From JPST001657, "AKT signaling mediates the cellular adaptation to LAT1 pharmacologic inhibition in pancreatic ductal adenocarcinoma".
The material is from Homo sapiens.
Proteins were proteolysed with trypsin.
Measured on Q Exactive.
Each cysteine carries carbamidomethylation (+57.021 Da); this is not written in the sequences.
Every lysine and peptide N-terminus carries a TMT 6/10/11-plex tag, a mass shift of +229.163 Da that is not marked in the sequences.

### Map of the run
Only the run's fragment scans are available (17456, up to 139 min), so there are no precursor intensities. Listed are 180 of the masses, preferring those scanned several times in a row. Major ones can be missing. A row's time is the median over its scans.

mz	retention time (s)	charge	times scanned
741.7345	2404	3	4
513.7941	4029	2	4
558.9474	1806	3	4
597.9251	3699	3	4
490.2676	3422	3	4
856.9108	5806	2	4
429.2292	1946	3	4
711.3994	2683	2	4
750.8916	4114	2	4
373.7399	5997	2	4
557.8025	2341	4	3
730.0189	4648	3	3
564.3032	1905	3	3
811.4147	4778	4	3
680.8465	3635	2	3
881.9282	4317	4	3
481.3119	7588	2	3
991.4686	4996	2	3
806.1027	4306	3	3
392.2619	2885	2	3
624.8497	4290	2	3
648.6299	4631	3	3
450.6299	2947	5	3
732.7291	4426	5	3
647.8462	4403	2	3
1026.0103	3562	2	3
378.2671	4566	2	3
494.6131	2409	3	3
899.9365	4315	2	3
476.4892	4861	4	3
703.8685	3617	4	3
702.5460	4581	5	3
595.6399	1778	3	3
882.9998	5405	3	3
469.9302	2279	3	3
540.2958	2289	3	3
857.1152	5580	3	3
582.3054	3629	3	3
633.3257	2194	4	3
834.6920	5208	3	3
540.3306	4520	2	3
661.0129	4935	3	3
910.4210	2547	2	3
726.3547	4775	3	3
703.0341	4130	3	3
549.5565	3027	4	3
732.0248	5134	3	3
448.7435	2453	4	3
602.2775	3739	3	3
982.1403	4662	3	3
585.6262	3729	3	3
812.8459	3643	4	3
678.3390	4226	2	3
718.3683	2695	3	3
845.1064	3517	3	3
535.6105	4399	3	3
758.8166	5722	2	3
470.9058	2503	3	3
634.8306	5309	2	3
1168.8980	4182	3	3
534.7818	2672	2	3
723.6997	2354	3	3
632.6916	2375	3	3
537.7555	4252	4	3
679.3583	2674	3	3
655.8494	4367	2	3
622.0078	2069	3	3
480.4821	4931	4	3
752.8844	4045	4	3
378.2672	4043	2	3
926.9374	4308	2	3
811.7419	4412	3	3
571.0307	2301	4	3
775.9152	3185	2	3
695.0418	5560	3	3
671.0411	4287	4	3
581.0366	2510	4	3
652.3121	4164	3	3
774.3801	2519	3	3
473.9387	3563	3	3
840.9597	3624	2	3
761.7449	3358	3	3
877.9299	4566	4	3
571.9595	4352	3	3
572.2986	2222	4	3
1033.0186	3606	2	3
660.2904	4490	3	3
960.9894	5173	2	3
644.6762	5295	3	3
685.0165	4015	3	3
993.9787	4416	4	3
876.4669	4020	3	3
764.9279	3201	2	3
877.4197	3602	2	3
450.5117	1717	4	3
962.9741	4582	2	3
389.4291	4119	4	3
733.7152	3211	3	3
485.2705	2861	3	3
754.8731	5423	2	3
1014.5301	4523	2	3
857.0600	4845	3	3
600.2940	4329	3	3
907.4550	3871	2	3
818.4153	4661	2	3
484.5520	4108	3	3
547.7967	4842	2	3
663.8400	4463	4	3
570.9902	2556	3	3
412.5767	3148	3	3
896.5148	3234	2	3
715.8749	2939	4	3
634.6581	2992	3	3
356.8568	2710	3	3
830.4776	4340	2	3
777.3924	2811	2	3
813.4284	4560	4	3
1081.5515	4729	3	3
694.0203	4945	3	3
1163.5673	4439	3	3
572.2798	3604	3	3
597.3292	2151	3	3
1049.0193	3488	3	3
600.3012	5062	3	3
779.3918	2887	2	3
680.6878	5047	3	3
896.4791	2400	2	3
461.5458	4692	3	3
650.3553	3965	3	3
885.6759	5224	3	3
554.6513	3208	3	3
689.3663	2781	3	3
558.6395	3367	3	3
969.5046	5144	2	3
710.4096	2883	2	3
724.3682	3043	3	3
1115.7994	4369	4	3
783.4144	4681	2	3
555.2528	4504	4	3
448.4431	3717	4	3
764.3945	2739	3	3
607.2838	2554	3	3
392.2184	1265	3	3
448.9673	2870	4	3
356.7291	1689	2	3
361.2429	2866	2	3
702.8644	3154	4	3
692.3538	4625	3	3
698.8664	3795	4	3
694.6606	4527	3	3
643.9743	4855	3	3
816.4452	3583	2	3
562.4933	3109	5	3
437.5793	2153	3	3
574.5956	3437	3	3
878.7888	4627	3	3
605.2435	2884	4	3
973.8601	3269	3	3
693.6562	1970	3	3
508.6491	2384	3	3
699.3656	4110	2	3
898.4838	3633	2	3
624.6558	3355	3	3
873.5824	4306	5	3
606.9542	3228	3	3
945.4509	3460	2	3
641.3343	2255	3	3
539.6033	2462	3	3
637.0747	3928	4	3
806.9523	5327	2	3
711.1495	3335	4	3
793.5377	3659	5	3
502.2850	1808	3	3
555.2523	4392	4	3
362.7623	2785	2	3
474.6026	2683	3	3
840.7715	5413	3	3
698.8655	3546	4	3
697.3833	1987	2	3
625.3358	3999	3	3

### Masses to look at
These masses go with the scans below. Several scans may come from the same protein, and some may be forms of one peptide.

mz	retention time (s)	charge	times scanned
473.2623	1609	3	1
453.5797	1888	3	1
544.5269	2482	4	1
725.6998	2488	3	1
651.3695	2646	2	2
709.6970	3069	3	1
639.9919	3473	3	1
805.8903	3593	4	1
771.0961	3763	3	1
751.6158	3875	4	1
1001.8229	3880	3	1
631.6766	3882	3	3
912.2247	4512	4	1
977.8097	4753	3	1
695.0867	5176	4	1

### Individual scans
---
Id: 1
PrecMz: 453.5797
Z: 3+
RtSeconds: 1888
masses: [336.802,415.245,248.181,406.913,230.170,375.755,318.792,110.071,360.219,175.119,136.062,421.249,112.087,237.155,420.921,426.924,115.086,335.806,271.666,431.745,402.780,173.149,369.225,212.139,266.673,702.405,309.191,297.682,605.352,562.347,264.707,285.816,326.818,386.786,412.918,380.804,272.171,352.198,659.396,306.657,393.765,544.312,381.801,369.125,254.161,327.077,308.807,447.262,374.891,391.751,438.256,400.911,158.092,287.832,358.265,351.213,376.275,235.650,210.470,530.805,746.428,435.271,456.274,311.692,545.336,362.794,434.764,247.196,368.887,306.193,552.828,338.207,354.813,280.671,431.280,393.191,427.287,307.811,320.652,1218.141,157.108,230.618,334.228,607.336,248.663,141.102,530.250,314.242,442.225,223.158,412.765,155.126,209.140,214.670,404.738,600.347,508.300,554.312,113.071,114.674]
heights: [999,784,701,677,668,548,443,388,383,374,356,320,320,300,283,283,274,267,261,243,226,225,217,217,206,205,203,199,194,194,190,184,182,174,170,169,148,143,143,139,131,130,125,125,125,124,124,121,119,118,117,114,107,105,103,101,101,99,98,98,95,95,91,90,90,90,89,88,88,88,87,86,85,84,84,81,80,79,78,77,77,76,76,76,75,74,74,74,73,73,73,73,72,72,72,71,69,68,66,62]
Match: S[Phospho]SRPPRPPR - toss-up / SS[Phospho]RPPRPPR - long shot
Marked peaks (top candidate): 230.170 -> tag ion, 360.219 -> y6++, 175.119 -> y1+, 112.087 -> imm R-NH3, 420.921 -> prec-H3PO4+++, 271.666 -> b3-H3PO4++, 369.225 -> y3+, 702.405 -> y6-NH3+, 605.352 -> y5-NH3+, 272.171 -> y2+, 352.198 -> y3-NH3+, 254.161 -> y2-H2O+, 158.092 -> y1-NH3+, 351.213 -> y3-H2O+, 311.692 -> y5++, 320.652 -> b3++, 157.108 -> y1-H2O+, 508.300 -> y4-NH3+

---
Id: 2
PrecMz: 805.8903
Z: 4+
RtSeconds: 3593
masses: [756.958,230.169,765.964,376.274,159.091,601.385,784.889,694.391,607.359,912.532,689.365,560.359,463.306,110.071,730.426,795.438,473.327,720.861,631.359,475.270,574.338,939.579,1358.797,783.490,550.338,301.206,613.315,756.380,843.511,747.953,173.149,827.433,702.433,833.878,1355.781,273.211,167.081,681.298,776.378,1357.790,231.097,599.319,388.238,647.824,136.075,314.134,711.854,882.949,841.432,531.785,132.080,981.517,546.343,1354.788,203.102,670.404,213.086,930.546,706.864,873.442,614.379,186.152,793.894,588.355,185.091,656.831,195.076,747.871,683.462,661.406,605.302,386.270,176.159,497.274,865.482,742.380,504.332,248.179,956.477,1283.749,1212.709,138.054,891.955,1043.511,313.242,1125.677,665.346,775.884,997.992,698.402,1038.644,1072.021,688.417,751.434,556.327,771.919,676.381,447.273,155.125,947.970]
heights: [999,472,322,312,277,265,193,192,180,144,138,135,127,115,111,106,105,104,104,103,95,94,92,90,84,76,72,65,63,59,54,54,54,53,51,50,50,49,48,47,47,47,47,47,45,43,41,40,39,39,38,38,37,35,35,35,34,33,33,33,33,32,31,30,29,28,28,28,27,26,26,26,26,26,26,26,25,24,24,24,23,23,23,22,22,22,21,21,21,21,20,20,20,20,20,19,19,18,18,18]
Match: RVEHNQS[Phospho]YSQAGITETEWTSGSSK - near certain
Marked peaks: 230.169 -> tag ion, 376.274 -> y1+, 159.091 -> imm W, 784.889 -> b12-H3PO4++, 694.391 -> y5+, 607.359 -> y4+, 463.306 -> y2+, 110.071 -> imm H, 795.438 -> y6+, 720.861 -> b10-H3PO4++, 550.338 -> y3+, 613.315 -> b8-H3PO4++, 756.380 -> b11-H3PO4++, 833.878 -> b12++, 136.075 -> imm Y, 841.432 -> b13-H3PO4++, 531.785 -> b7-H3PO4++, 981.517 -> y7+, 614.379 -> b3+, 656.831 -> b9-H3PO4++, 386.270 -> b1+, 497.274 -> b6++, 865.482 -> b5+, 956.477 -> b15-H3PO4++, 891.955 -> b14-H3PO4++, 751.434 -> b4+, 676.381 -> y5-H2O+

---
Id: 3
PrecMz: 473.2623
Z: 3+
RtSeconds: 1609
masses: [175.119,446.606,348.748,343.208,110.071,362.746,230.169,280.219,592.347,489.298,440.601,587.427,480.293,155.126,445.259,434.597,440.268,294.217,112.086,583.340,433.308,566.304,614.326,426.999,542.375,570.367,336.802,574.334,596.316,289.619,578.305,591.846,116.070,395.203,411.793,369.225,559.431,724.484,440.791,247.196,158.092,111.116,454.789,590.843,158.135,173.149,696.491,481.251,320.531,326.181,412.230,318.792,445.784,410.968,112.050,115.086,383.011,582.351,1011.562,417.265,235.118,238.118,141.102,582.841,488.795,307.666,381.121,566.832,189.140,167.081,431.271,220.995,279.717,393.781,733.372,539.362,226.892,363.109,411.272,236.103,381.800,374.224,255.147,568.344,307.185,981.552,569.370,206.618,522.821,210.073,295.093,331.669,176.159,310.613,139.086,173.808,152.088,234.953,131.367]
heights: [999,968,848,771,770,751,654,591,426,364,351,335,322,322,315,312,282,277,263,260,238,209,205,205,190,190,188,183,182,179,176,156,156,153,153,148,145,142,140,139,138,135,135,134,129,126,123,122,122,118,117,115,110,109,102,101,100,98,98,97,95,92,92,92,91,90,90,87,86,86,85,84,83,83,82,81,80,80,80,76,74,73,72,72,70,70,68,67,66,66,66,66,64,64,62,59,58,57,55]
Match: KHPSS[Phospho]PAR - near certain
Marked peaks: 175.119 -> y1+, 343.208 -> y3+, 110.071 -> imm H, 362.746 -> b2++, 230.169 -> tag ion, 489.298 -> b5-H3PO4++, 440.601 -> prec-H3PO4+++, 587.427 -> b1+, 294.217 -> b1++, 112.086 -> imm R-NH3, 596.316 -> y6-H3PO4+, 578.305 -> b6-NH3++, 559.431 -> a1+, 724.484 -> b2+, 158.092 -> y1-NH3+, 454.789 -> b4++, 696.491 -> a2+, 326.181 -> y3-NH3+, 412.230 -> y4-H3PO4+, 445.784 -> b4-H2O++, 733.372 -> y7-H3PO4+, 411.272 -> b3++, 206.618 -> y4-H3PO4++

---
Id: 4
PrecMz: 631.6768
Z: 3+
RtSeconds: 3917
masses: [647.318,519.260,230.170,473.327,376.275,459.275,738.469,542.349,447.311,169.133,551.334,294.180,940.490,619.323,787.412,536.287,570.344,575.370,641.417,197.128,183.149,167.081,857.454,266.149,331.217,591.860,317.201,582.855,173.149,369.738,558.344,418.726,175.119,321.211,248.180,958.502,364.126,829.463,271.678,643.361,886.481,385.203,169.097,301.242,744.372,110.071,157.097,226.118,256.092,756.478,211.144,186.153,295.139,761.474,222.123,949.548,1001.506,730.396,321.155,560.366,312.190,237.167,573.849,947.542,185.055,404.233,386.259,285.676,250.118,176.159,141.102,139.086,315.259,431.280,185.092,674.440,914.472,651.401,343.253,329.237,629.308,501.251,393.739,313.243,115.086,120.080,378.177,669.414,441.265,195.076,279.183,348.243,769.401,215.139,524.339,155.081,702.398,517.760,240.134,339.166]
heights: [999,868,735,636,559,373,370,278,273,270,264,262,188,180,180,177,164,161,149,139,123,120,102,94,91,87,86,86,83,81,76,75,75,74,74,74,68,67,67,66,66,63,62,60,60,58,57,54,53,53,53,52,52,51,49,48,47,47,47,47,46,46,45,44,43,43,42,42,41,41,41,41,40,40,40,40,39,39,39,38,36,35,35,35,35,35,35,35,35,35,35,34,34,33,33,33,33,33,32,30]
Match: SSDQPLTVPVS[Phospho]PK - near certain
Marked peaks: 647.318 -> b4+, 519.260 -> b3+, 230.170 -> tag ion, 473.327 -> y2+, 376.275 -> y1+, 738.469 -> y5-H3PO4+, 542.349 -> y3-H3PO4+, 169.133 -> internal VP-CO, 294.180 -> internal PLT-H2O, 940.490 -> b7-H2O+, 619.323 -> a4+, 641.417 -> y4-H3PO4+, 197.128 -> internal VP, 183.149 -> internal PL-CO, 857.454 -> b6+, 317.201 -> b1+, 369.738 -> y5-H3PO4++, 418.726 -> y5++, 321.211 -> y4-H3PO4++, 958.502 -> b7+, 364.126 -> internal PVS[Phospho], 829.463 -> a6+, 271.678 -> y3-H3PO4++, 744.372 -> b5+, 226.118 -> internal QP, 211.144 -> internal PL, 312.190 -> internal PLT, 237.167 -> y2++, 404.233 -> b2+, 629.308 -> b4-H2O+, 501.251 -> b3-H2O+, 215.139 -> internal LT

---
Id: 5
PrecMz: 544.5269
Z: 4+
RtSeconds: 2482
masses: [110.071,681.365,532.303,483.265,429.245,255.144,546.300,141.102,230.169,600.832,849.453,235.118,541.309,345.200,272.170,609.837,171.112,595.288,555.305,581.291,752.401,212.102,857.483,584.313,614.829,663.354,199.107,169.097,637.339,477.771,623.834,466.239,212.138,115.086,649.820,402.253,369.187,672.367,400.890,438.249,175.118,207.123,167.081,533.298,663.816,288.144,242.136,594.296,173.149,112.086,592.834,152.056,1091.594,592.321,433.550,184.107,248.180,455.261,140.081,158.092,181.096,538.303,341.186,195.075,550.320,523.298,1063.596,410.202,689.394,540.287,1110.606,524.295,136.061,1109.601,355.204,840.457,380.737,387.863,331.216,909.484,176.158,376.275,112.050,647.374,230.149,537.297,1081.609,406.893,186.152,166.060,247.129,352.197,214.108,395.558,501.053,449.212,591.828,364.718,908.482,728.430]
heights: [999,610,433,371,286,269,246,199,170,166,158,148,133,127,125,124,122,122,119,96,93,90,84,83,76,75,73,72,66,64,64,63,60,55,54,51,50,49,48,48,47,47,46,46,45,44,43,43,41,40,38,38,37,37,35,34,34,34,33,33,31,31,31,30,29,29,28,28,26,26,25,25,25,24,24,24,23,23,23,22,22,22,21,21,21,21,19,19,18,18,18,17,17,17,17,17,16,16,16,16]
Match: TAMRVS[Phospho]PHHPAPTPNPR - near certain
Marked peaks: 110.071 -> imm H, 681.365 -> y6+, 483.265 -> y4+, 429.245 -> b6-H3PO4++, 255.144 -> y2-NH3+, 546.300 -> b8-H3PO4++, 141.102 -> internal PA-CO, 230.169 -> tag ion, 849.453 -> y8+, 235.118 -> internal PH, 345.200 -> b4++, 272.170 -> y2+, 171.112 -> internal PT-CO, 595.288 -> b8++, 752.401 -> y7+, 212.102 -> internal PN, 857.483 -> b6-H3PO4+, 584.313 -> y5+, 614.829 -> b9-H3PO4++, 663.354 -> y6-H2O+, 199.107 -> internal PT, 169.097 -> internal PA, 477.771 -> b7-H3PO4++, 466.239 -> y4-NH3+, 402.253 -> b2+, 369.187 -> y3-NH3+, 672.367 -> b4-NH3+, 175.118 -> y1+, 207.123 -> internal PH-CO, 533.298 -> b3+, 663.816 -> b9++, 242.136 -> y4++, 112.086 -> imm R-NH3, 1091.594 -> b8-H3PO4+, 184.107 -> internal PN-CO, 158.092 -> y1-NH3+, 181.096 -> internal PT-H2O, 341.186 -> y6++, 410.202 -> internal PTPN, 689.394 -> b4+, 331.216 -> b1+

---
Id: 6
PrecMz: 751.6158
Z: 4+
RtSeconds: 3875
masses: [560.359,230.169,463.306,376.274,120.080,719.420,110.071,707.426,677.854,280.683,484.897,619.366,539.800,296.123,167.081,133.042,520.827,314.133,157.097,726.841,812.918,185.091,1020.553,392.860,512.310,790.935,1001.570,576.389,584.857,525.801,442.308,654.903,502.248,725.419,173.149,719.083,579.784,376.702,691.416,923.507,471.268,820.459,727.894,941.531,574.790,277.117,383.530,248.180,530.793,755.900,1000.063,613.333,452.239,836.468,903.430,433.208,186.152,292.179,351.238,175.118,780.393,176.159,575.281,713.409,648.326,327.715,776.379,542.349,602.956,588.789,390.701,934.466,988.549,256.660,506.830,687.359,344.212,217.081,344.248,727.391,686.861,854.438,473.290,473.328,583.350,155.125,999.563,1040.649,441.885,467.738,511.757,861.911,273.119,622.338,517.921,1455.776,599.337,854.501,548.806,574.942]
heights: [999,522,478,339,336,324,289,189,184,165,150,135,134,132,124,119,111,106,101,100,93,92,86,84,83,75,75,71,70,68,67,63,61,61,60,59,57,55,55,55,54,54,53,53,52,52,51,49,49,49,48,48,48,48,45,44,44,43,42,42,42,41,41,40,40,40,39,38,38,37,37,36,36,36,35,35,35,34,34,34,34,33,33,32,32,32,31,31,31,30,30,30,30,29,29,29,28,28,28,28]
Match: RGS[Phospho]AVATSHFEVGNTCPSEFPSK - near certain
Marked peaks: 560.359 -> y3+, 230.169 -> tag ion, 463.306 -> y2+, 376.274 -> y1+, 120.080 -> imm F, 110.071 -> imm H, 707.426 -> y4+, 677.854 -> b11-H3PO4++, 280.683 -> y3++, 484.897 -> b11+++, 539.800 -> b9-H3PO4++, 296.123 -> internal PSE-H2O, 167.081 -> internal PS-H2O, 133.042 -> imm C(cam), 314.133 -> internal PSE, 157.097 -> internal VG, 726.841 -> b11++, 812.918 -> b14-H3PO4++, 185.091 -> internal PS, 1020.553 -> y7+, 392.860 -> b9+++, 512.310 -> b3-H3PO4+, 579.784 -> b9-H2O++, 923.507 -> y6+, 471.268 -> b8-H3PO4++, 727.894 -> b12-H3PO4++ isotope, 941.531 -> b8-H3PO4+, 277.117 -> internal FE, 755.900 -> b13-H3PO4++, 613.333 -> b10-H3PO4++, 836.468 -> y5+, 903.430 -> b15-H2O++, 433.208 -> internal FEVG, 292.179 -> b4-H3PO4++, 780.393 -> b5+, 575.281 -> b14+++ isotope, 776.379 -> b12++, 542.349 -> y3-H2O+, 588.789 -> b9++, 390.701 -> b5++, 934.466 -> b7-H2O+, 256.660 -> b3-H3PO4++, 217.081 -> internal SE, 727.391 -> b12-H3PO4++, 583.350 -> b4-H3PO4+, 441.885 -> b10+++, 467.738 -> b7-H2O++, 861.911 -> b14++, 273.119 -> internal GNT, 517.921 -> b12+++, 854.501 -> b7-H3PO4+, 574.942 -> b14+++

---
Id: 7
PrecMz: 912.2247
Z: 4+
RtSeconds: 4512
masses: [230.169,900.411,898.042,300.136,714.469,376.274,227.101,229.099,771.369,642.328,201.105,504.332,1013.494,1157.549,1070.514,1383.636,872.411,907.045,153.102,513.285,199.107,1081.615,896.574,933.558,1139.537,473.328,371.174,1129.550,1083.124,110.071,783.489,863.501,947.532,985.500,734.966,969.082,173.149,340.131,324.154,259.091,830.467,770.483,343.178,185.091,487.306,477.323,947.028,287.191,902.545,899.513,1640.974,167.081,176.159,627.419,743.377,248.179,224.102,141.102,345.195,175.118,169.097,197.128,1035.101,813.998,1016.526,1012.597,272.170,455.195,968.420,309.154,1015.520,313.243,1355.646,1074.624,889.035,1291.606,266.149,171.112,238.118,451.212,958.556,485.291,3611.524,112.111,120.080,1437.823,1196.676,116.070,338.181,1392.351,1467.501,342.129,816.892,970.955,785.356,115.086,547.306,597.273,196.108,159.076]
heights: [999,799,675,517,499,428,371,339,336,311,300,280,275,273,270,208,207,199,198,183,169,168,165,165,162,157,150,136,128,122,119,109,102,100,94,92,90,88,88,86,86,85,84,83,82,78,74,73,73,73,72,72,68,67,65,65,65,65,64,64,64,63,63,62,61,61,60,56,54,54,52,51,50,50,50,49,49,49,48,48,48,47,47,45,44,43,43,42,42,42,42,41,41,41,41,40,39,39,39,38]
Match: GPEEEEIGSPEPMAAPASASQKLS[Phospho]PLQK - near certain
Marked peaks: 230.169 -> tag ion, 900.411 -> b6+, 898.042 -> y13-H3PO4++, 300.136 -> internal PMA, 714.469 -> y4+, 376.274 -> y1+, 227.101 -> internal PE, 229.099 -> internal PM, 771.369 -> b5+, 642.328 -> b4+, 201.105 -> internal PM-CO, 504.332 -> y2+, 1013.494 -> b7+, 1157.549 -> b9+, 1070.514 -> b8+, 1383.636 -> b11+, 872.411 -> a6+, 513.285 -> b3+, 199.107 -> internal PE-CO, 896.574 -> y6-H3PO4+, 933.558 -> y14-H3PO4++, 1139.537 -> b9-H2O+, 371.174 -> internal PMAA, 1129.550 -> a9+, 1083.124 -> y17-H3PO4++, 783.489 -> y5-H3PO4+, 947.532 -> y13++ isotope, 985.500 -> a7+, 734.966 -> y9-H3PO4++, 969.082 -> y15-H3PO4++, 324.154 -> internal PEP, 259.091 -> internal EE, 770.483 -> y10-H3PO4++, 185.091 -> internal SP, 487.306 -> y2-NH3+, 947.028 -> y13++, 287.191 -> b1+, 167.081 -> internal SP-H2O, 627.419 -> y7-H3PO4++, 743.377 -> a5+, 141.102 -> internal AP-CO, 169.097 -> internal AP, 813.998 -> y11-H3PO4++, 455.195 -> internal PEPM, 1355.646 -> a11+, 171.112 -> internal IG, 485.291 -> a3+, 159.076 -> internal AS

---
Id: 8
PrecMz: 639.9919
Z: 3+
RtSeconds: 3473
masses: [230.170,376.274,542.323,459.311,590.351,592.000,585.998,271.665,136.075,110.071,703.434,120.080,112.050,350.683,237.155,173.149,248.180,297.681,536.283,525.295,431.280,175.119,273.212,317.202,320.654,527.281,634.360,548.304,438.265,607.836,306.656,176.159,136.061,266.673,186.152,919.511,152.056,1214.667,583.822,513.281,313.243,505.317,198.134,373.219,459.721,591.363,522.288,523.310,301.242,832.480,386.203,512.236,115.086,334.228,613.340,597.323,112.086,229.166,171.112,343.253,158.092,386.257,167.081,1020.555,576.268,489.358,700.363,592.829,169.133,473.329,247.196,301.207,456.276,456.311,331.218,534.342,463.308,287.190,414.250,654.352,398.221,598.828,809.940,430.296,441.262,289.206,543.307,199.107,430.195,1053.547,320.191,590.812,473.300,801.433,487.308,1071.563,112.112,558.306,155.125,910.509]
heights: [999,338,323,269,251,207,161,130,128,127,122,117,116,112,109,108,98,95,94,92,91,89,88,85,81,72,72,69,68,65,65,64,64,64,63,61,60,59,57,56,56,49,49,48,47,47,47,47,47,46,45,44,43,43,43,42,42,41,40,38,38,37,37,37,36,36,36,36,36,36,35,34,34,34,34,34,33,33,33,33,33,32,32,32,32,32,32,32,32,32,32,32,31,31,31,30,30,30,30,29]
Match: SRS[Phospho]PPTSELMM[Oxidation]K - very likely
Marked peaks: 230.170 -> tag ion, 376.274 -> y1+, 542.323 -> b3-H3PO4+, 459.311 -> y2-CH4SO+, 590.351 -> y3-CH4SO+, 271.665 -> b3-H3PO4++, 703.434 -> y4-CH4SO+, 237.155 -> b2++, 317.202 -> b1+, 320.654 -> b3++, 527.281 -> b8-H3PO4++, 919.511 -> y6-CH4SO+, 1214.667 -> y9-CH4SO+, 583.822 -> b9-H3PO4++, 459.721 -> b6-NH3++, 523.310 -> y2+, 832.480 -> y5-CH4SO+, 112.086 -> imm R-NH3, 1020.555 -> y7-CH4SO+, 576.268 -> b8++, 456.276 -> b2-NH3+, 654.352 -> y3+, 289.206 -> a1+, 1053.547 -> b8-H3PO4+, 320.191 -> b4-H3PO4++, 473.300 -> b2+

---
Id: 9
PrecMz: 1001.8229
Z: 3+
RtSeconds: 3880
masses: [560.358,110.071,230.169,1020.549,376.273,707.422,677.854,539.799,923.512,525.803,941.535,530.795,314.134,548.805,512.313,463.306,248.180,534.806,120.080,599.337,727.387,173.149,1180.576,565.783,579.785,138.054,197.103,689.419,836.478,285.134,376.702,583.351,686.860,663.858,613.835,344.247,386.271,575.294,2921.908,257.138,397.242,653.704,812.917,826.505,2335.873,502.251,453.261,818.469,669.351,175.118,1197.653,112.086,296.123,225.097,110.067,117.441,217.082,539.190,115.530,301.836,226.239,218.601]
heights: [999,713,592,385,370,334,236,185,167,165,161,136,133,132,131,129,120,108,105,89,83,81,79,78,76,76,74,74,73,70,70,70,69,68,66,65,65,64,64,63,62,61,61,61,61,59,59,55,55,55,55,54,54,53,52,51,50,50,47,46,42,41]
Match: RGS[Phospho]AVATSHFEVGNTCPSEFPSK - toss-up / RGSAVATS[Phospho]HFEVGNTCPSEFPSK - long shot / RGSAVAT[Phospho]SHFEVGNTCPSEFPSK - long shot
Marked peaks (top candidate): 560.358 -> y3+, 110.071 -> imm H, 230.169 -> tag ion, 1020.549 -> y7+, 376.273 -> y1+, 707.422 -> y4+, 677.854 -> b11-H3PO4++, 539.799 -> b9-H3PO4++, 923.512 -> y6+, 941.535 -> b8-H3PO4+, 314.134 -> internal PSE, 512.313 -> b3-H3PO4+, 463.306 -> y2+, 120.080 -> imm F, 727.387 -> b12-H3PO4++, 1180.576 -> y8+, 579.785 -> b9-H2O++, 197.103 -> internal SH-CO, 689.419 -> y4-H2O+, 836.478 -> y5+, 285.134 -> internal HF, 583.351 -> b4-H3PO4+, 386.271 -> b1+, 257.138 -> internal HF-CO, 812.917 -> b14-H3PO4++, 818.469 -> y5-H2O+, 112.086 -> imm R-NH3, 296.123 -> internal PSE-H2O, 225.097 -> internal SH, 217.082 -> internal SE

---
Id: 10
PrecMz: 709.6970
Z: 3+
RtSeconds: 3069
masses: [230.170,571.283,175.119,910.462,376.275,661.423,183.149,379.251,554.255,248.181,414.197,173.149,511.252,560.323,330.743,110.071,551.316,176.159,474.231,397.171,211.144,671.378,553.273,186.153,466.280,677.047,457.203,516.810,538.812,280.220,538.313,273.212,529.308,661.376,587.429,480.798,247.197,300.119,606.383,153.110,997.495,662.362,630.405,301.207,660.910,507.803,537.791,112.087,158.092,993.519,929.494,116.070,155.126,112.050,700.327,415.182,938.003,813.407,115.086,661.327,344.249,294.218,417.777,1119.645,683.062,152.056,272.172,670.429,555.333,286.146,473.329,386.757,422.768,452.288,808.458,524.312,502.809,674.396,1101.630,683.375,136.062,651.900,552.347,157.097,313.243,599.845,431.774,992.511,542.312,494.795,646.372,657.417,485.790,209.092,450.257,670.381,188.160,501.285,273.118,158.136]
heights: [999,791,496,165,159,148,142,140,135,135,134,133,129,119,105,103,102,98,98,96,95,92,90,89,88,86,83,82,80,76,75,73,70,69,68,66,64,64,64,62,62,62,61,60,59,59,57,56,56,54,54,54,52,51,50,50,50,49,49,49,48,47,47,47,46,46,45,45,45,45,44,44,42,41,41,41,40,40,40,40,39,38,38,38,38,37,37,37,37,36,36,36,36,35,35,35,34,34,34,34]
Match: KTS[Phospho]SSTSPLEPPSDR - likely / KT[Phospho]SSSTSPLEPPSDR - long shot / KTSS[Phospho]STSPLEPPSDR - long shot
Marked peaks (top candidate): 230.170 -> tag ion, 571.283 -> y5+, 175.119 -> y1+, 910.462 -> y8+, 379.251 -> b3-H3PO4++, 554.255 -> y5-NH3+, 560.323 -> b7-H3PO4++, 474.231 -> y4+, 397.171 -> internal PPSD, 553.273 -> y5-H2O+, 466.280 -> b5-H3PO4++, 457.203 -> y4-NH3+, 516.810 -> b6-H3PO4++, 587.429 -> b1+, 300.119 -> internal PSD, 997.495 -> y9+, 112.087 -> imm R-NH3, 158.092 -> y1-NH3+, 700.327 -> y6+, 813.407 -> y7+, 294.218 -> b1++, 1119.645 -> b7-H3PO4+, 286.146 -> y5++, 422.768 -> b4-H3PO4++, 273.118 -> y2-NH3+

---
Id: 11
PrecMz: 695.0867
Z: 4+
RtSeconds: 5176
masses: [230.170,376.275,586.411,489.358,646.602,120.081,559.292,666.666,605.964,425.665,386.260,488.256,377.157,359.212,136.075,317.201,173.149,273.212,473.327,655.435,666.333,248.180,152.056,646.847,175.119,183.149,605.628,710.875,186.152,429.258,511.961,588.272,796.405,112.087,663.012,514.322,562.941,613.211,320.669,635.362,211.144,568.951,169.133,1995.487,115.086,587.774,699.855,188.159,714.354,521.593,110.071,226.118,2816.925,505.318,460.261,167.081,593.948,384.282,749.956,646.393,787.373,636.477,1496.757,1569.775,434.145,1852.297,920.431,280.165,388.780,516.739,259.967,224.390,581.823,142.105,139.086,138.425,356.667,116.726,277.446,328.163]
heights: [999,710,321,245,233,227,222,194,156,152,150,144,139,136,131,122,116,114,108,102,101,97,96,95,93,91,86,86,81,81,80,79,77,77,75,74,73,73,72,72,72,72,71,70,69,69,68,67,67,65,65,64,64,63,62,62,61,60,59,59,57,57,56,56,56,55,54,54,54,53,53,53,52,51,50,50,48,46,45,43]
Match: none found

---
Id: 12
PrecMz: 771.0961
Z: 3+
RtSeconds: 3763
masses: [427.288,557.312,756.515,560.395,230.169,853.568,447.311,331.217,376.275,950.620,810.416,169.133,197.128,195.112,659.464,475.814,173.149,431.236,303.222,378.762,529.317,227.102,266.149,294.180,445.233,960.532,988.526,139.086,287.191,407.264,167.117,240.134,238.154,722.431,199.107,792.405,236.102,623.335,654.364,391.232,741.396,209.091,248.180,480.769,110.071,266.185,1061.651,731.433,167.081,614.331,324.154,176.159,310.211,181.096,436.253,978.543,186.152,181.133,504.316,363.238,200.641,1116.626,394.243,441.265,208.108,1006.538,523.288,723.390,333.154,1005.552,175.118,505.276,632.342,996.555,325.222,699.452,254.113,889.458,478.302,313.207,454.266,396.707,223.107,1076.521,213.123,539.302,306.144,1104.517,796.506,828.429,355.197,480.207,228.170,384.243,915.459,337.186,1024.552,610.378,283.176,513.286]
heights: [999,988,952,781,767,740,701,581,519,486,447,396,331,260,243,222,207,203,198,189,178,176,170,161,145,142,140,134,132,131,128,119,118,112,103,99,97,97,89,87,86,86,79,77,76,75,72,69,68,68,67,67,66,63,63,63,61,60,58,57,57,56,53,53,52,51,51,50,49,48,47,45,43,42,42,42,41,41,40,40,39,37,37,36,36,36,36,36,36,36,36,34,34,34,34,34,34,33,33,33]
Match: none found

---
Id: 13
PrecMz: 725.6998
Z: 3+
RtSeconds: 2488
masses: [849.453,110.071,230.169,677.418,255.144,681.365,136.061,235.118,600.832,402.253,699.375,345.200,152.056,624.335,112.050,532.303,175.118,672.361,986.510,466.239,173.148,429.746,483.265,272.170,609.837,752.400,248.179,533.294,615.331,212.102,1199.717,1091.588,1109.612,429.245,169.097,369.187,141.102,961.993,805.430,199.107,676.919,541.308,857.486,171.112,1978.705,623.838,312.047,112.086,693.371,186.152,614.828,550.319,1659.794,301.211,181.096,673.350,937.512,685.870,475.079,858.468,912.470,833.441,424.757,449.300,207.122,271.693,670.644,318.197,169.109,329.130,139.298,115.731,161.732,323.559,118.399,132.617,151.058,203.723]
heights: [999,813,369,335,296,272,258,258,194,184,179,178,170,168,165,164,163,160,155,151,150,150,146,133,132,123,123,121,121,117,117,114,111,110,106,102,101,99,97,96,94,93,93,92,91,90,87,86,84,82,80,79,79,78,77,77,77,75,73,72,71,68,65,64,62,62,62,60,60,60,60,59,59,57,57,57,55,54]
Same neutral mass as scan 5, in a different charge state and at about the same time. Shared peaks include scan 5's b3+, b4++, y1+, y2+, y4+, y6+, y7+ and y8+.
Match: TAMRVS[Phospho]PHHPAPTPNPR - near certain
Marked peaks: 849.453 -> y8+, 110.071 -> imm H, 230.169 -> tag ion, 255.144 -> y2-NH3+, 681.365 -> y6+, 235.118 -> internal PH, 402.253 -> b2+, 345.200 -> b4++, 175.118 -> y1+, 672.361 -> b4-NH3+, 986.510 -> y9+, 466.239 -> y4-NH3+, 483.265 -> y4+, 272.170 -> y2+, 752.400 -> y7+, 533.294 -> b3+, 615.331 -> b9-H3PO4++ isotope, 212.102 -> internal PN, 1091.588 -> b8-H3PO4+, 429.245 -> b6-H3PO4++, 169.097 -> internal PA, 369.187 -> y3-NH3+, 141.102 -> internal PA-CO, 199.107 -> internal PT, 857.486 -> b6-H3PO4+, 171.112 -> internal PT-CO, 112.086 -> imm R-NH3, 614.828 -> b9-H3PO4++, 181.096 -> internal PT-H2O, 207.122 -> internal PH-CO

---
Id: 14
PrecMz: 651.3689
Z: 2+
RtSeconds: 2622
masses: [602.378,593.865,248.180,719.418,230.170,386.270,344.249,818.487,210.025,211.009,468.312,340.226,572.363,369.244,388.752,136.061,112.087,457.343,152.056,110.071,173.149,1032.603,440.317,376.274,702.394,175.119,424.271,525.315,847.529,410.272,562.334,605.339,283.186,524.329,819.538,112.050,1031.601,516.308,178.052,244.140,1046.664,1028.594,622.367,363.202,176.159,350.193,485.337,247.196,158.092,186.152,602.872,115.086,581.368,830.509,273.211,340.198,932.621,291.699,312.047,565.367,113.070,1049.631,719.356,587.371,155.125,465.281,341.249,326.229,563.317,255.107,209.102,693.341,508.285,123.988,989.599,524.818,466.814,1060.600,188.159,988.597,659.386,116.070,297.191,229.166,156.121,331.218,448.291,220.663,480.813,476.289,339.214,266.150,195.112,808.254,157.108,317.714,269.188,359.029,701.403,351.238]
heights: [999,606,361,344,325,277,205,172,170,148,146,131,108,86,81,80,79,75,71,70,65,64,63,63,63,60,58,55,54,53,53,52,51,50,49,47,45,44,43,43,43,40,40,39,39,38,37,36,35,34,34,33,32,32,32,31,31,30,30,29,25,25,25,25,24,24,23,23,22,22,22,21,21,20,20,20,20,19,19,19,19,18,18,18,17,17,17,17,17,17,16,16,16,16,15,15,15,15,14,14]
Match: RVPPPALS[Phospho]R - near certain
Marked peaks: 602.378 -> prec-H3PO4++, 719.418 -> y7-H3PO4+, 230.170 -> tag ion, 386.270 -> b1+, 818.487 -> y8-H3PO4+, 468.312 -> b2-NH3+, 340.226 -> b4++, 388.752 -> b5++, 112.087 -> imm R-NH3, 457.343 -> a2+, 175.119 -> y1+, 424.271 -> b6++, 525.315 -> y5-H3PO4+, 847.529 -> b6+, 819.538 -> a6+, 244.140 -> y2-H3PO4+, 622.367 -> y6-H3PO4+, 363.202 -> internal PPPA, 485.337 -> b2+, 158.092 -> y1-NH3+, 830.509 -> b6-NH3+, 565.367 -> b3-NH3+, 255.107 -> y4-NH3++, 331.218 -> b4-H2O++, 480.813 -> b7++, 476.289 -> internal PPPAL, 266.150 -> internal PPA, 157.108 -> y1-H2O+

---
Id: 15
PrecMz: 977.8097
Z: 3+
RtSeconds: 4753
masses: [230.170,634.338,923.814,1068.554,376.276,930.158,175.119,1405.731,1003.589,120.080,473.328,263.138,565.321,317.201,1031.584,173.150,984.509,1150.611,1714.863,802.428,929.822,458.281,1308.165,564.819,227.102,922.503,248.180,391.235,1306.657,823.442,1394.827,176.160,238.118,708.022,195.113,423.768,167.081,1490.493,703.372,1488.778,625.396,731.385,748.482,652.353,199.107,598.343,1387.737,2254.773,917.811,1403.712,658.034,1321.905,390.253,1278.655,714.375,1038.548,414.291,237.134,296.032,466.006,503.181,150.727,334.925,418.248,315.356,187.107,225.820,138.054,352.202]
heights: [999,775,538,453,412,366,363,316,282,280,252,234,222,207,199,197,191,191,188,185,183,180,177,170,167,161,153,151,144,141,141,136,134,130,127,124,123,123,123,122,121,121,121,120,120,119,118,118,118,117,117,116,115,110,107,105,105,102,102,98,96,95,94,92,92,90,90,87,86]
Match: STFS[Phospho]PAPRPEM[Oxidation]PGTVEVESTFLAR - very likely
Marked peaks: 230.170 -> tag ion, 634.338 -> b4-H3PO4+, 175.119 -> y1+, 1405.731 -> y13+, 120.080 -> imm F, 565.321 -> b3+, 317.201 -> b1+, 1150.611 -> y10+, 1714.863 -> y16-CH4SO+, 802.428 -> b6-H3PO4+, 922.503 -> y8+, 823.442 -> y7+, 703.372 -> y13++, 1488.778 -> y14-CH4SO+, 731.385 -> b5-H3PO4+, 1387.737 -> y13-H2O+, 390.253 -> a2+, 418.248 -> b2+

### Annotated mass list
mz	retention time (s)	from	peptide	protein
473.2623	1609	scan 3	KHPSS[Phospho]PAR	TPX2
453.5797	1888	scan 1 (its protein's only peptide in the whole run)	S[Phospho]SRPPRPPR (site uncertain)	SAXO3 (rests on one peptide)
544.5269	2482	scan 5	TAMRVS[Phospho]PHHPAPTPNPR	RUNX1
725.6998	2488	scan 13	TAMRVS[Phospho]PHHPAPTPNPR	RUNX1
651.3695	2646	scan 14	RVPPPALS[Phospho]R	EIF3A
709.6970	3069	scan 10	KTS[Phospho]SSTSPLEPPSDR (site uncertain)	PATJ
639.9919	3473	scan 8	SRS[Phospho]PPTSELMM[Oxidation]K	CPAP
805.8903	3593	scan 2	RVEHNQS[Phospho]YSQAGITETEWTSGSSK	TMPO
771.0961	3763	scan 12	unassigned	-
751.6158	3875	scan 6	RGS[Phospho]AVATSHFEVGNTCPSEFPSK	PHF3
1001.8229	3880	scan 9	RGS[Phospho]AVATSHFEVGNTCPSEFPSK (site uncertain)	PHF3
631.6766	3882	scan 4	SSDQPLTVPVS[Phospho]PK	TPX2
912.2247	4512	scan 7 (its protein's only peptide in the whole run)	GPEEEEIGSPEPMAAPASASQKLS[Phospho]PLQK	KIF22 (rests on one peptide)
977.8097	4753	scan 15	STFS[Phospho]PAPRPEM[Oxidation]PGTVEVESTFLAR	PHF3
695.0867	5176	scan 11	unassigned	-

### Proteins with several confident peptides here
- Scans 3 and 4: 2 peptides of Targeting protein for Xklp2 (TPX2, Q9ULW0). These scans cover residues 289-296 and 728-740 of its 747 residues.
- Scans 6, 9 and 15: 2 peptides of PHD finger protein 3 (PHF3, Q92576). These scans cover residues 1181-1204 and 1756-1778 of its 2039 residues.